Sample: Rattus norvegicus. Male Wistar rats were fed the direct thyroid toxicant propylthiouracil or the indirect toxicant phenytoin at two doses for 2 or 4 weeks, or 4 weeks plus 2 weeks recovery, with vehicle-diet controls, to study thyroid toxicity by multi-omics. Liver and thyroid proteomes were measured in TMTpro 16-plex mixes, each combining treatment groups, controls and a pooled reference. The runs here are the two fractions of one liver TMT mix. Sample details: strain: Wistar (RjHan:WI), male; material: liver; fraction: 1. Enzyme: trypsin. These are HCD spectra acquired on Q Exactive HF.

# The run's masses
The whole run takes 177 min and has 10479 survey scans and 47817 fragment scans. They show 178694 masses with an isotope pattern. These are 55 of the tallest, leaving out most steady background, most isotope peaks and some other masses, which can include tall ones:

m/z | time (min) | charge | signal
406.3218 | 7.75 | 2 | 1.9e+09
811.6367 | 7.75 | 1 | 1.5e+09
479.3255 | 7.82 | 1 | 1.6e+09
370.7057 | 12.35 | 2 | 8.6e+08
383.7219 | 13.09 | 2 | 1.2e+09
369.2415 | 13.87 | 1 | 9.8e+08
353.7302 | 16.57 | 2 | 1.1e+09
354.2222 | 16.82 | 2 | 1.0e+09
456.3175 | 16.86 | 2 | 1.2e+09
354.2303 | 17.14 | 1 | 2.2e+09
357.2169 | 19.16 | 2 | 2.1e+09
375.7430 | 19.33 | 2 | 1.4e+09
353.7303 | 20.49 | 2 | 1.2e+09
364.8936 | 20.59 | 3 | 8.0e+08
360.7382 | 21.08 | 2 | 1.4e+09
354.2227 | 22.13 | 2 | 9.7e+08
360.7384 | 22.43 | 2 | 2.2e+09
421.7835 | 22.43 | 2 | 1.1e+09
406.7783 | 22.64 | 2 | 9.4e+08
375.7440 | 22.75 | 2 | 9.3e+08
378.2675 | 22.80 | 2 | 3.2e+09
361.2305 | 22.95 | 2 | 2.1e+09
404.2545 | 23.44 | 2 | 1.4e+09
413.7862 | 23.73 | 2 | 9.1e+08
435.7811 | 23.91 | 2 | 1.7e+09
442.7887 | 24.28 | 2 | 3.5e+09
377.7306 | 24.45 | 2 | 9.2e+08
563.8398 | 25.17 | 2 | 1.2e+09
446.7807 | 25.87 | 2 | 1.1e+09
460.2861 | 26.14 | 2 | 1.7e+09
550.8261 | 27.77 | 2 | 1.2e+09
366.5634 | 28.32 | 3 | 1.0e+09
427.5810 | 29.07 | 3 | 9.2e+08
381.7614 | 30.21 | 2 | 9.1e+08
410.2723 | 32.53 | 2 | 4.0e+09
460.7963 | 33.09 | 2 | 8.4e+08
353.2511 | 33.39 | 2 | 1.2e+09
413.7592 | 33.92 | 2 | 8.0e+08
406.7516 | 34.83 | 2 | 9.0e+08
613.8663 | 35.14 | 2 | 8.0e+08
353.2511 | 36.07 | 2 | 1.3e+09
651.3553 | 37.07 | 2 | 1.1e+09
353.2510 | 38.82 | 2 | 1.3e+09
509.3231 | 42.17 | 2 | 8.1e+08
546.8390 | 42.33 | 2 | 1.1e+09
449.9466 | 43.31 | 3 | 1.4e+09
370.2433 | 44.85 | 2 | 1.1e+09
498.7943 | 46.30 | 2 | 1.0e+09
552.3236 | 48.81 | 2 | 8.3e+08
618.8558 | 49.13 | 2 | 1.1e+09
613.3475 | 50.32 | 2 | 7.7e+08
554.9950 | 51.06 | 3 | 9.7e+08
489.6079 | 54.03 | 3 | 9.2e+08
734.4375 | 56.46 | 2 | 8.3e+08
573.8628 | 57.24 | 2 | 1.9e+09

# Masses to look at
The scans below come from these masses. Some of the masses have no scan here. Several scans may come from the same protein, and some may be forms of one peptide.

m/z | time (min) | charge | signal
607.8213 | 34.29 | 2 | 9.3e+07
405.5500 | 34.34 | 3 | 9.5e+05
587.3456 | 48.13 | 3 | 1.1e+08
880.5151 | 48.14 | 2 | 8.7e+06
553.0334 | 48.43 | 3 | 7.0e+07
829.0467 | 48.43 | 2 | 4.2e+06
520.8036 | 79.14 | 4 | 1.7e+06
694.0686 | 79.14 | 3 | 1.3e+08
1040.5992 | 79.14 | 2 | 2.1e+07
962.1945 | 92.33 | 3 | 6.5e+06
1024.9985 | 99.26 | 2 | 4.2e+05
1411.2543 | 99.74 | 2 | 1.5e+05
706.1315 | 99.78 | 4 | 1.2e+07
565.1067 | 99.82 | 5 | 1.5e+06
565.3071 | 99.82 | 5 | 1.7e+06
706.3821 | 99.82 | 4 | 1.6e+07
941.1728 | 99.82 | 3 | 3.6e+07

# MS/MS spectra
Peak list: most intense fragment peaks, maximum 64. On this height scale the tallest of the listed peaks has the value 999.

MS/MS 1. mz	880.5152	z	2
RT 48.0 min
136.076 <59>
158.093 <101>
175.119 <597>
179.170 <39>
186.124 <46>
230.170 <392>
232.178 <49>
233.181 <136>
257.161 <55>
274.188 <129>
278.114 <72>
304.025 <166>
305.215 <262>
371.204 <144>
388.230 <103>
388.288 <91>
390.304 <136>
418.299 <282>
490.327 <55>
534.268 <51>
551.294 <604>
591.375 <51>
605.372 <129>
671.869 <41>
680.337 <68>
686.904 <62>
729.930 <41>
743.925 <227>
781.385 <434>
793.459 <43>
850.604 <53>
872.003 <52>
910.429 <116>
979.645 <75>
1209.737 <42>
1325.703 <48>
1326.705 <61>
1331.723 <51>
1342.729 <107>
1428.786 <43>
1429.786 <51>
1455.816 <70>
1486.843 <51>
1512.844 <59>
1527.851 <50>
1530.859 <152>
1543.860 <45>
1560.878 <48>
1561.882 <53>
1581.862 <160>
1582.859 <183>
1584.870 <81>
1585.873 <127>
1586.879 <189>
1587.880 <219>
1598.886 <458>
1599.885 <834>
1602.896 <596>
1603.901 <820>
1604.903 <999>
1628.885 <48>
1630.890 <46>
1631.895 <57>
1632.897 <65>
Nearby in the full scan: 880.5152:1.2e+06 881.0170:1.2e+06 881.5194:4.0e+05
What each peak is:
  175.119 y1 +R
  274.188 y2 +V
  388.230 y3 +N
  551.294 y4 +Y
  680.337 y5 +E
  781.385 y6 +T
  910.429 y7 +E
  1342.729 y8 +K[TMTpro]
  671.869 y8++
  418.299 b1 +[TMTpro]-L
  850.604 b2 +K[TMTpro]
  979.645 b3 +E
  1209.737 b5 +TE
  605.372 b5++
  686.904 b6++ +Y
  1486.843 b7 +N
  743.925 b7++
  793.459 b8++ +V
  158.093 y1-NH3
  257.161 y2-NH3
  371.204 y3-NH3
  534.268 y4-NH3
  1325.703 y8-NH3
  390.304 a1
  872.003 precursor-NH3++
  136.076 Imm-Y
  305.215 intact tag
  1326.705 y8-NH3 isotope
Candidate: [TMTpro]-LK[TMTpro]ETEYNVR
Confidence: 0.99
Lower-ranked matches: none in contention
Protein: Arginase-1 (Arg1, P07824)

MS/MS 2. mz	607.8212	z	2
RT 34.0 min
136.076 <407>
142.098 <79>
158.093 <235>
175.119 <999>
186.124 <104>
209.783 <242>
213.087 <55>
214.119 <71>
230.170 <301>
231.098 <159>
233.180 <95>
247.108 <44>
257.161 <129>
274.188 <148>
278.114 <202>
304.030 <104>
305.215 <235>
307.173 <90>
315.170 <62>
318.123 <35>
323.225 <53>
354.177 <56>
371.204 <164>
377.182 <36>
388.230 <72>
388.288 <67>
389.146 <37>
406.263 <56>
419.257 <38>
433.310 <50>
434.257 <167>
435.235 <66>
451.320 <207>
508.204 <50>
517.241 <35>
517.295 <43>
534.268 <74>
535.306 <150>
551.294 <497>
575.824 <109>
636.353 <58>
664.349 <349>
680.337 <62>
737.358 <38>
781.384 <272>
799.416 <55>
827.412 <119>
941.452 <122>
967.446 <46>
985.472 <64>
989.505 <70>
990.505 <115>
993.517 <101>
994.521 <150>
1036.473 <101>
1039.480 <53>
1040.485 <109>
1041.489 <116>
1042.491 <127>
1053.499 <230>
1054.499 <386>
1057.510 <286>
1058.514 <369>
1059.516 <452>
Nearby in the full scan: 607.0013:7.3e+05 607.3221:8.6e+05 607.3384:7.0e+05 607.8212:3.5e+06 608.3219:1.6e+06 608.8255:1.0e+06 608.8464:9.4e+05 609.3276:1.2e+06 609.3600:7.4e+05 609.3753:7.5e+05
Relative to scan 1, this peptide measures about 545.39 Da lighter. Recurring here: that scan's y1, y2, y3, y4, y5 and y6. Shifted by that mass: that scan's b3 to 434.257 (b1 here), b5 to 664.349 (b3 here), b7 to 941.452 (b5 here).
What each peak is:
  175.119 y1 +R
  274.188 y2 +V
  388.230 y3 +N
  551.294 y4 +Y
  680.337 y5 +E
  781.384 y6 +T
  434.257 b1 +[TMTpro]-E
  535.306 b2 +T
  664.349 b3 +E
  827.412 b4 +Y
  941.452 b5 +N
  158.093 y1-NH3
  257.161 y2-NH3
  371.204 y3-NH3
  534.268 y4-NH3
  517.295 b2-H2O
  406.263 a1
  636.353 a3
  799.416 a4
  186.124 int NV-CO
  213.087 int TE-H2O
  214.119 int NV
  231.098 int TE
  278.114 int YN
  377.182 int YNV
  508.204 int TEYN
  136.076 Imm-Y
  305.215 intact tag
Candidate: [TMTpro]-ETEYNVR
Confidence: 0.99
Lower-ranked matches: none in contention
Protein: Arginase-1 (Arg1, P07824)

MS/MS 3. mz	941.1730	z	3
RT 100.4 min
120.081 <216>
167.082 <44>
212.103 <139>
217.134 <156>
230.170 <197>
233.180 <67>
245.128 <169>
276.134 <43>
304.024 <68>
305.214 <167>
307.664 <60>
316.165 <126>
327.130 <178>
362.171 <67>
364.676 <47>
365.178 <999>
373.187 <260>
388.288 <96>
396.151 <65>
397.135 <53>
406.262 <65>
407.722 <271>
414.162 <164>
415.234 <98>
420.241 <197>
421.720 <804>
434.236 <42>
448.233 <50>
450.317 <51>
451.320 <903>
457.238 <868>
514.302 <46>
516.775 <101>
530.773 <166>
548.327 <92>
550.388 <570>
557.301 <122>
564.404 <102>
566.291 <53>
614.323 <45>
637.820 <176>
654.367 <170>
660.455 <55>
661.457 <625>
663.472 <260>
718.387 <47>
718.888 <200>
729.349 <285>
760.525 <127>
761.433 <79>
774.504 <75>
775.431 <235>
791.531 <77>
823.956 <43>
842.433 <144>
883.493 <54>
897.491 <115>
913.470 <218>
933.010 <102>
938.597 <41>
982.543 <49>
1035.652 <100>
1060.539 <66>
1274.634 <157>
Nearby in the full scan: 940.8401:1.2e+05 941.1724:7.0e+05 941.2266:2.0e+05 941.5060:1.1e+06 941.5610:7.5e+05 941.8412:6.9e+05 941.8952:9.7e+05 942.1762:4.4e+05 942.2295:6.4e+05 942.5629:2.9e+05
What each peak is:
  451.320 y1 +K[TMTpro]
  550.388 y2 +V
  663.472 y3 +I
  791.531 y4 +Q
  938.597 y5 +F
  1035.652 y6 +P
  420.241 b1 +[TMTpro]-D
  557.301 b2 +H
  614.323 b3 +G
  307.664 b3++
  729.349 b4 +D
  365.178 b4++
  842.433 b5 +L
  421.720 b5++
  913.470 b6 +A
  457.238 b6++
  1060.539 b7 +F
  530.773 b7++
  1274.634 b9 +VD
  637.820 b9++
  774.504 y4-NH3
  448.233 b6-H2O++
  212.103 int PN
  217.134 int PF-CO
  245.128 int PF
  276.134 int FQ
  327.130 int PND
  362.171 int FVD
  373.187 int PFQ
  414.162 int PNDS
  120.081 Imm-F
  305.214 intact tag
Candidate: [TMTpro]-DHGDLAFVDVPNDSPFQIVK[TMTpro]
Confidence: 0.99
Lower-ranked matches: none in contention
Protein: Arginase-1 (Arg1, P07824)

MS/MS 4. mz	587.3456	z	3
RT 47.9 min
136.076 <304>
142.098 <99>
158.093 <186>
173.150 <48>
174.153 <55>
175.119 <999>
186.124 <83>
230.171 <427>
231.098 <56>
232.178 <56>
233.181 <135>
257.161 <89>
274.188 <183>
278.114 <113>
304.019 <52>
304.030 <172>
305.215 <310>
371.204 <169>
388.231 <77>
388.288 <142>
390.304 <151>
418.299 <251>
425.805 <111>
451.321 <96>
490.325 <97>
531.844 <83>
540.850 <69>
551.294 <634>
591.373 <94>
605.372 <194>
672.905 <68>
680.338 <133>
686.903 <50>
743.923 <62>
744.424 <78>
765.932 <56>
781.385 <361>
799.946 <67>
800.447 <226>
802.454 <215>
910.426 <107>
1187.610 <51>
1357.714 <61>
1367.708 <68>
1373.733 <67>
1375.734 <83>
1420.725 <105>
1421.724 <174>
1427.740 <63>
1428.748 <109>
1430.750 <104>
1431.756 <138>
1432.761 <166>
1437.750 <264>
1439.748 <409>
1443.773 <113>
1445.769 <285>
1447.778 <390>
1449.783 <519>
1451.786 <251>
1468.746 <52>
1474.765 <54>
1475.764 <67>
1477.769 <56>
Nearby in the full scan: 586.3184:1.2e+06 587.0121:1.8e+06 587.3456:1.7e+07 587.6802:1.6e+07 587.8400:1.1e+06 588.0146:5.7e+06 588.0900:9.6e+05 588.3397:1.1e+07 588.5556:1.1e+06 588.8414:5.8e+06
Same neutral mass as scan 1, in a different charge state and at about the same time. Shared peaks include scan 1's b7++, y1, y2, y3, y4, y5, y6 and y7.
What each peak is:
  175.119 y1 +R
  274.188 y2 +V
  388.231 y3 +N
  551.294 y4 +Y
  680.338 y5 +E
  781.385 y6 +T
  910.426 y7 +E
  418.299 b1 +[TMTpro]-L
  425.805 b2++ +K[TMTpro]
  490.325 b3++ +E
  540.850 b4++ +T
  605.372 b5++ +E
  686.903 b6++ +Y
  743.923 b7++ +N
  158.093 y1-NH3
  257.161 y2-NH3
  371.204 y3-NH3
  531.844 b4-H2O++
  390.304 a1
  231.098 int ET
  278.114 int YN
  136.076 Imm-Y
  305.215 intact tag
  744.424 b7++ isotope
Candidate: [TMTpro]-LK[TMTpro]ETEYNVR
Confidence: 0.99
Lower-ranked matches: none in contention
Protein: Arginase-1 (Arg1, P07824)

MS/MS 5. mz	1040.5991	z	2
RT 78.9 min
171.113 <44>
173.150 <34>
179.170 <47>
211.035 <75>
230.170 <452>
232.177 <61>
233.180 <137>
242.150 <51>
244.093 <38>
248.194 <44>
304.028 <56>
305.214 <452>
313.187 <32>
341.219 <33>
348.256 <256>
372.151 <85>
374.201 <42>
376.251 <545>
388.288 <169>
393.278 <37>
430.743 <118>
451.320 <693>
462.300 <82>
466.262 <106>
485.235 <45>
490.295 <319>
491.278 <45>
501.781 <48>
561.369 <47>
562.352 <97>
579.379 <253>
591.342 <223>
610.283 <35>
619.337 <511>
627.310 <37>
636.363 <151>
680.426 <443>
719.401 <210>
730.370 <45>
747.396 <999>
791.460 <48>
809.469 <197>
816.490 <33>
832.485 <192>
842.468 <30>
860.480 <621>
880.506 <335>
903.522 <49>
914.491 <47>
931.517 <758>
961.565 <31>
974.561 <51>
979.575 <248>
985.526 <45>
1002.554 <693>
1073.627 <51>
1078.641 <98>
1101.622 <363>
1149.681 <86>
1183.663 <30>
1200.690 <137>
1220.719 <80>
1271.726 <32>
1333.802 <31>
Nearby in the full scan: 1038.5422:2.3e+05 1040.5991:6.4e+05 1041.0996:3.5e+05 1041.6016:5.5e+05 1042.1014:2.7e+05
What each peak is:
  451.320 y1 +K[TMTpro]
  579.379 y2 +Q
  680.426 y3 +T
  809.469 y4 +E
  880.506 y5 +A
  979.575 y6 +V
  1078.641 y7 +V
  1149.681 y8 +A
  1220.719 y9 +A
  1333.802 y10 +L
  376.251 b1 +[TMTpro]-A
  490.295 b2 +N
  619.337 b3 +E
  747.396 b4 +Q
  860.480 b5 +L
  931.517 b6 +A
  1002.554 b7 +A
  1101.622 b8 +V
  1200.690 b9 +V
  1271.726 b10 +A
  561.369 y2-H2O
  562.352 y2-NH3
  791.460 y4-H2O
  961.565 y6-H2O
  730.370 b4-NH3
  842.468 b5-H2O
  914.491 b6-NH3
  985.526 b7-NH3
  1183.663 b9-NH3
  348.256 a1
  462.300 a2
  591.342 a3
  719.401 a4
  832.485 a5
  903.522 a6
  974.561 a7
  1073.627 a8
  171.113 int AV
  242.150 int QL
  244.093 int NE
  313.187 int QLA
  341.219 int AAVV
  372.151 int NEQ
  485.235 int NEQL
  305.214 intact tag
Candidate: [TMTpro]-ANEQLAAVVAETQK[TMTpro]
Confidence: 0.99
Lower-ranked matches: none in contention
Protein: Arginase-1 (Arg1, P07824)

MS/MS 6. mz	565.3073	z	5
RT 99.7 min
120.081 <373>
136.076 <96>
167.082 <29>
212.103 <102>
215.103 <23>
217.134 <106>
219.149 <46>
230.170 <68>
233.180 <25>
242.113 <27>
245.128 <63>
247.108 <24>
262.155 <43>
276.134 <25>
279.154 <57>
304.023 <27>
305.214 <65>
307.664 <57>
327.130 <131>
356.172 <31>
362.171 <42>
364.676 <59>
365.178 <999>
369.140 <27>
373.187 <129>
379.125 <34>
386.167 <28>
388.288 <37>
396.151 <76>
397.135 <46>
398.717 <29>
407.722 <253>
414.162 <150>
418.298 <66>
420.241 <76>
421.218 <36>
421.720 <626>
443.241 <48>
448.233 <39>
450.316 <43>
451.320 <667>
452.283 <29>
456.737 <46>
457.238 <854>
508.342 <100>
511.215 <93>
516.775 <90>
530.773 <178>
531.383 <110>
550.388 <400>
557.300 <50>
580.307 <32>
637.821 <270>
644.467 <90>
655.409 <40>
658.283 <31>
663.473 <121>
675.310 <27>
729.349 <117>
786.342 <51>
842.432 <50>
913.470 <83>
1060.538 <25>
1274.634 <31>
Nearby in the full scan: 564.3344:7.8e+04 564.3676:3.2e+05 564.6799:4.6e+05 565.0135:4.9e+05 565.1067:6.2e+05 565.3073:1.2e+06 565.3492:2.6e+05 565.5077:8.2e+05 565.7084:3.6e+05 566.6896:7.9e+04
What each peak is:
  451.320 y1 +K[TMTpro]
  550.388 y2 +V
  663.473 y3 +I
  420.241 b1 +[TMTpro]-D
  557.300 b2 +H
  279.154 b2++
  307.664 b3++ +G
  729.349 b4 +D
  365.178 b4++
  842.432 b5 +L
  421.720 b5++
  913.470 b6 +A
  457.238 b6++
  1060.538 b7 +F
  530.773 b7++
  580.307 b8++ +V
  1274.634 b9 +D
  637.821 b9++
  356.172 b4-H2O++
  448.233 b6-H2O++
  212.103 int PN
  215.103 int VD
  217.134 int PF-CO
  245.128 int PF
  276.134 int FQ
  327.130 int PND
  362.171 int FVD
  373.187 int PFQ
  414.162 int PNDS
  511.215 int PNDSP
  658.283 int PNDSPF
  120.081 Imm-F
  305.214 intact tag
Candidate: [TMTpro]-DHGDLAFVDVPNDSPFQIVK[TMTpro] isolated at M+1
Confidence: 0.99
Lower-ranked matches: none in contention
Protein: Arginase-1 (Arg1, P07824)

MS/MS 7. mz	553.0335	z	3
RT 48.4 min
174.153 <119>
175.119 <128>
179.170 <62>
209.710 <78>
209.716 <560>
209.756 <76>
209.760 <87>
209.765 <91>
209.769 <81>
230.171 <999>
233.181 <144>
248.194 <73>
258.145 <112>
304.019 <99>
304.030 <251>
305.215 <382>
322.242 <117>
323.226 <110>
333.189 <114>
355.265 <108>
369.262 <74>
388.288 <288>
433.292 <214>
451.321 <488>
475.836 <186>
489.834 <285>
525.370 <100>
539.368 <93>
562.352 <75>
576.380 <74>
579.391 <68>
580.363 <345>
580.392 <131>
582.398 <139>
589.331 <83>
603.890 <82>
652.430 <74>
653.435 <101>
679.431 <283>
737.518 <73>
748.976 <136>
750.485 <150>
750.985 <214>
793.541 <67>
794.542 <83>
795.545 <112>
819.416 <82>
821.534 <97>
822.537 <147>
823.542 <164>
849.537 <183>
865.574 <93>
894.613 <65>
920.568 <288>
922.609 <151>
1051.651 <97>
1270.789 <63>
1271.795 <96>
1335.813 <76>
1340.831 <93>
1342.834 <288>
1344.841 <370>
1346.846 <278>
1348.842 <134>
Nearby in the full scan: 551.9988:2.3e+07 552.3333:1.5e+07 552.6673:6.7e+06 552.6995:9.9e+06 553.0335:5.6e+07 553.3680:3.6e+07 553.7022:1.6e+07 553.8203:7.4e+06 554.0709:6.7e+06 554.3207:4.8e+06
What each peak is:
  451.321 y1 +K[TMTpro]
  580.363 y2 +E
  679.431 y3 +V
  849.537 y5 +GL
  920.568 y6 +A
  737.518 b1 +[TMTpro]-K[TMTpro]
  369.262 b1++
  865.574 b3 +AG
  433.292 b3++
  489.834 b4++ +L
  539.368 b5++ +V
  603.890 b6++ +E
  562.352 y2-H2O
  305.215 intact tag
Candidate: [TMTpro]-K[TMTpro]AGLVEK[TMTpro]
Confidence: 0.99
Lower-ranked matches: none in contention
Protein: Arginase-1 (Arg1, P07824)

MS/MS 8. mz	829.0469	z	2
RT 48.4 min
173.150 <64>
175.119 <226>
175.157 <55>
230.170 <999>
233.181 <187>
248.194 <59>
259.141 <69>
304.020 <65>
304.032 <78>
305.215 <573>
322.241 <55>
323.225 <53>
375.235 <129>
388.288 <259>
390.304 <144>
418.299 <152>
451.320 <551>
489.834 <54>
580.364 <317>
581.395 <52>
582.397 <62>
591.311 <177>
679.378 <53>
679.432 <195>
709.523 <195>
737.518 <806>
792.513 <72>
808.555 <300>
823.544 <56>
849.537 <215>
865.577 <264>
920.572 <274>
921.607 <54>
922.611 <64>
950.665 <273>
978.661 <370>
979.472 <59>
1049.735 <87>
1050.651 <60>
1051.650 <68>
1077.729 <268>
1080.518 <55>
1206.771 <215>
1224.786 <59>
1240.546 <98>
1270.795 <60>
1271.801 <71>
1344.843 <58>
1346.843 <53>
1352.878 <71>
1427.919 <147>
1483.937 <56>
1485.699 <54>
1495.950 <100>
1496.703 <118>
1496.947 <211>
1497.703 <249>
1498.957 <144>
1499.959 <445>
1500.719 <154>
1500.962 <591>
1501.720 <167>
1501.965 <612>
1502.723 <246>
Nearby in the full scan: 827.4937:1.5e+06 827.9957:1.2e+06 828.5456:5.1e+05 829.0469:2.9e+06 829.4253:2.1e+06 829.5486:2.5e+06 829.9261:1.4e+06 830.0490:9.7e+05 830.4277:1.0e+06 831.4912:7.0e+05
Same neutral mass as scan 7, in a different charge state and at about the same time. Recurring here: scan 7's b1, b3, b4++, y1, y2, y3, y5 and y6.
What each peak is:
  451.320 y1 +K[TMTpro]
  580.364 y2 +E
  679.432 y3 +V
  792.513 y4 +L
  849.537 y5 +G
  920.572 y6 +A
  737.518 b1 +[TMTpro]-K[TMTpro]
  808.555 b2 +A
  865.577 b3 +G
  978.661 b4 +L
  489.834 b4++
  1077.729 b5 +V
  1206.771 b6 +E
  709.523 a1
  950.665 a4
  1049.735 a5
  305.215 intact tag
Candidate: [TMTpro]-K[TMTpro]AGLVEK[TMTpro]
Confidence: 0.99
Lower-ranked matches: none in contention
Protein: Arginase-1 (Arg1, P07824)

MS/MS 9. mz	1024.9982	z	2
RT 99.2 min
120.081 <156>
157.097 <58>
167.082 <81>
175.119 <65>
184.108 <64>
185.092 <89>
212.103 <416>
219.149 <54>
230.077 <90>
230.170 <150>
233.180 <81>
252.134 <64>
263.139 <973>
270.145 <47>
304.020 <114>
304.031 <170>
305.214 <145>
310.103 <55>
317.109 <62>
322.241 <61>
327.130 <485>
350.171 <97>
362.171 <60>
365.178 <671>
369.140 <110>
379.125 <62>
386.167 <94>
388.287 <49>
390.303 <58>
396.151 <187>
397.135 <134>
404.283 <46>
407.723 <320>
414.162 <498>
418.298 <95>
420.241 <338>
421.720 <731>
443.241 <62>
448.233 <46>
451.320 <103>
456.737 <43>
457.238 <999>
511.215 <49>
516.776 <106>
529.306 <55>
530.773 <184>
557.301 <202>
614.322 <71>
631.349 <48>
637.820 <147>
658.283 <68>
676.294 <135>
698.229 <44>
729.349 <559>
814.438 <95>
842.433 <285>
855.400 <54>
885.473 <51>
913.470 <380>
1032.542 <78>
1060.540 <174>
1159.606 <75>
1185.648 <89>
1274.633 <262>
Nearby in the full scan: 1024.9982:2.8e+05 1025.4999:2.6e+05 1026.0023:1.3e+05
Relative to scan 3, this peptide measures about 772.52 Da lighter. Recurring here: that scan's b2, b3, b4, b5, b6, b7, b9 and b9++. Moved by the same mass: scan 3's y6 to 263.139 (y2 here).
What each peak is:
  263.139 y2 +PF
  350.171 y3 +S
  676.294 y6 +PND
  420.241 b1 +[TMTpro]-D
  557.301 b2 +H
  614.322 b3 +G
  729.349 b4 +D
  842.433 b5 +L
  913.470 b6 +A
  1060.540 b7 +F
  1159.606 b8 +V
  1274.633 b9 +D
  637.820 b9++
  658.283 y6-H2O
  529.306 a2
  814.438 a5
  885.473 a6
  1032.542 a7
  317.109 int NDS
  327.130 int PND
  362.171 int FVD
  414.162 int PNDS
  511.215 int PNDSP
  120.081 Imm-F
  305.214 intact tag
Candidate: [TMTpro]-DHGDLAFVDVPNDSPF
Confidence: 0.99
Lower-ranked matches: none in contention
Protein: Arginase-1 (Arg1, P07824)

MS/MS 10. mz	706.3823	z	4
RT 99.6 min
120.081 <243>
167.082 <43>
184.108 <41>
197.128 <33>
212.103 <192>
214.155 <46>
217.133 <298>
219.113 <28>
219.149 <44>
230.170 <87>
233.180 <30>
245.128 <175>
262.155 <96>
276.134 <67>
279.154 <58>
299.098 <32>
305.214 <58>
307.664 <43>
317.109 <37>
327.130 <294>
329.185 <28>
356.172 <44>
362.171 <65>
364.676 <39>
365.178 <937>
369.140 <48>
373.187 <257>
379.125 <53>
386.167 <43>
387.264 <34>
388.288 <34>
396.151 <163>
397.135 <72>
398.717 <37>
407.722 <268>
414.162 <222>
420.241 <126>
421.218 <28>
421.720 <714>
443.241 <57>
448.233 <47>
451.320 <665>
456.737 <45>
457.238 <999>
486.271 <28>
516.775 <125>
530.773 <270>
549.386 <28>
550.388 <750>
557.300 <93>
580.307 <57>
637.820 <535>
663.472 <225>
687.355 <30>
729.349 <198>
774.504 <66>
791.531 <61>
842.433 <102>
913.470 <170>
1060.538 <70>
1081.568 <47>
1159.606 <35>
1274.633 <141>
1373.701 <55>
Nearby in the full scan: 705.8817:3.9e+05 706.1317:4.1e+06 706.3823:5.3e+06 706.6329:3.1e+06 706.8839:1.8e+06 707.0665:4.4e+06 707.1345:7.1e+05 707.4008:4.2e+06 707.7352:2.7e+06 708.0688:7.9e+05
What each peak is:
  451.320 y1 +K[TMTpro]
  550.388 y2 +V
  663.472 y3 +I
  791.531 y4 +Q
  420.241 b1 +[TMTpro]-D
  557.300 b2 +H
  279.154 b2++
  307.664 b3++ +G
  729.349 b4 +D
  365.178 b4++
  842.433 b5 +L
  421.720 b5++
  913.470 b6 +A
  457.238 b6++
  1060.538 b7 +F
  530.773 b7++
  1159.606 b8 +V
  580.307 b8++
  1274.633 b9 +D
  637.820 b9++
  1373.701 b10 +V
  687.355 b10++
  774.504 y4-NH3
  356.172 b4-H2O++
  448.233 b6-H2O++
  184.108 int PN-CO
  197.128 int VP
  212.103 int PN
  217.133 int PF-CO
  219.113 int AF
  245.128 int PF
  276.134 int FQ
  299.098 int NDS-H2O
  317.109 int NDS
  327.130 int PND
  362.171 int FVD
  373.187 int PFQ
  414.162 int PNDS
  486.271 int PFQI
  120.081 Imm-F
  305.214 intact tag
Candidate: [TMTpro]-DHGDLAFVDVPNDSPFQIVK[TMTpro] isolated at M+1
Confidence: 0.99
Lower-ranked matches: none in contention
Protein: Arginase-1 (Arg1, P07824)

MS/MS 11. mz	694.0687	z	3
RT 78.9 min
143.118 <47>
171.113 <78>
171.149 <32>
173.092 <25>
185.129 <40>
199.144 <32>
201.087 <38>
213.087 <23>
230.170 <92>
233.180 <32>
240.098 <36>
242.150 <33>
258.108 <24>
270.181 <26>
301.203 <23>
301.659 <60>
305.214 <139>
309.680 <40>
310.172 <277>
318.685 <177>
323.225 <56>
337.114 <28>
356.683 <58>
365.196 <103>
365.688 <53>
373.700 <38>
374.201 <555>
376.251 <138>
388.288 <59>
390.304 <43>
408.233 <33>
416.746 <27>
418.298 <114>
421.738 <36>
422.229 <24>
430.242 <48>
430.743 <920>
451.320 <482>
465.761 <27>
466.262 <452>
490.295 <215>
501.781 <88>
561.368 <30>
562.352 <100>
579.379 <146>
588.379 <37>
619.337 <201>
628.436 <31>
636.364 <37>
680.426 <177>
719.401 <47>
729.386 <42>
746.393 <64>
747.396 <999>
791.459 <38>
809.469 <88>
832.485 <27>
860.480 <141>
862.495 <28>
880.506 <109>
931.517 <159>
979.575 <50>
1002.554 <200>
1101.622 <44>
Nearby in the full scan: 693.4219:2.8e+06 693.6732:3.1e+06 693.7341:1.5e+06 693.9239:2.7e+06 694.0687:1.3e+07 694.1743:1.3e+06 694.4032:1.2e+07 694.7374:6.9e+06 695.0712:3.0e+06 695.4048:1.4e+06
The same neutral mass as scan 5, at another charge and at about the same time. The peaks in common include scan 5's b7, b8, y1, y2, y3, y4, y5 and y6.
What each peak is:
  451.320 y1 +K[TMTpro]
  579.379 y2 +Q
  680.426 y3 +T
  809.469 y4 +E
  880.506 y5 +A
  979.575 y6 +V
  376.251 b1 +[TMTpro]-A
  490.295 b2 +N
  619.337 b3 +E
  747.396 b4 +Q
  860.480 b5 +L
  931.517 b6 +A
  1002.554 b7 +A
  1101.622 b8 +V
  561.368 y2-H2O
  562.352 y2-NH3
  791.459 y4-H2O
  862.495 y5-H2O
  729.386 b4-H2O
  719.401 a4
  832.485 a5
  143.118 int AV-CO
  171.113 int AV
  171.149 int VV-CO
  173.092 int AE-CO
  185.129 int LA
  199.144 int VV
  201.087 int AE
  240.098 int EQ-H2O
  242.150 int QL
  258.108 int EQ
  270.181 int AVV
  305.214 intact tag
Candidate: [TMTpro]-ANEQLAAVVAETQK[TMTpro]
Confidence: 0.99
Lower-ranked matches: none in contention
Protein: Arginase-1 (Arg1, P07824)

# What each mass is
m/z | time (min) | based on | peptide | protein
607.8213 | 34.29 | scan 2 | [TMTpro]-ETEYNVR | Arg1
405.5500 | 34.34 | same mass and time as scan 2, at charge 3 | [TMTpro]-ETEYNVR | Arg1
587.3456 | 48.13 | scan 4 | [TMTpro]-LK[TMTpro]ETEYNVR | Arg1
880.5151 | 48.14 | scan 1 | [TMTpro]-LK[TMTpro]ETEYNVR | Arg1
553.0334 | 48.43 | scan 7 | [TMTpro]-K[TMTpro]AGLVEK[TMTpro] | Arg1
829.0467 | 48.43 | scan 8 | [TMTpro]-K[TMTpro]AGLVEK[TMTpro] | Arg1
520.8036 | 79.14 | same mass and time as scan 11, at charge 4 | [TMTpro]-ANEQLAAVVAETQK[TMTpro] | Arg1
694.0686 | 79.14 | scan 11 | [TMTpro]-ANEQLAAVVAETQK[TMTpro] | Arg1
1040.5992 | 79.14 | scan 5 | [TMTpro]-ANEQLAAVVAETQK[TMTpro] | Arg1
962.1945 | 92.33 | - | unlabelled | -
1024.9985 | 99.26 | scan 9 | [TMTpro]-DHGDLAFVDVPNDSPF | Arg1
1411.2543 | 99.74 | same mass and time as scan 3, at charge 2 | [TMTpro]-DHGDLAFVDVPNDSPFQIVK[TMTpro] | Arg1
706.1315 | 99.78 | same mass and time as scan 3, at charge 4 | [TMTpro]-DHGDLAFVDVPNDSPFQIVK[TMTpro] | Arg1
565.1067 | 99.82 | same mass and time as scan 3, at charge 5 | [TMTpro]-DHGDLAFVDVPNDSPFQIVK[TMTpro] | Arg1
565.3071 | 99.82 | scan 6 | [TMTpro]-DHGDLAFVDVPNDSPFQIVK[TMTpro] isolated at M+1 | Arg1
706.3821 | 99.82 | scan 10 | [TMTpro]-DHGDLAFVDVPNDSPFQIVK[TMTpro] isolated at M+1 | Arg1
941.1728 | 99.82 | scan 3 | [TMTpro]-DHGDLAFVDVPNDSPFQIVK[TMTpro] | Arg1

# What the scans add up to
- Scans 1, 2, 3, 4, 5, 6, 7, 8, 9, 10 and 11: 6 peptides of Arginase-1 (Arg1, P07824). These scans cover residues 33-68 and 76-89 of its 323 residues.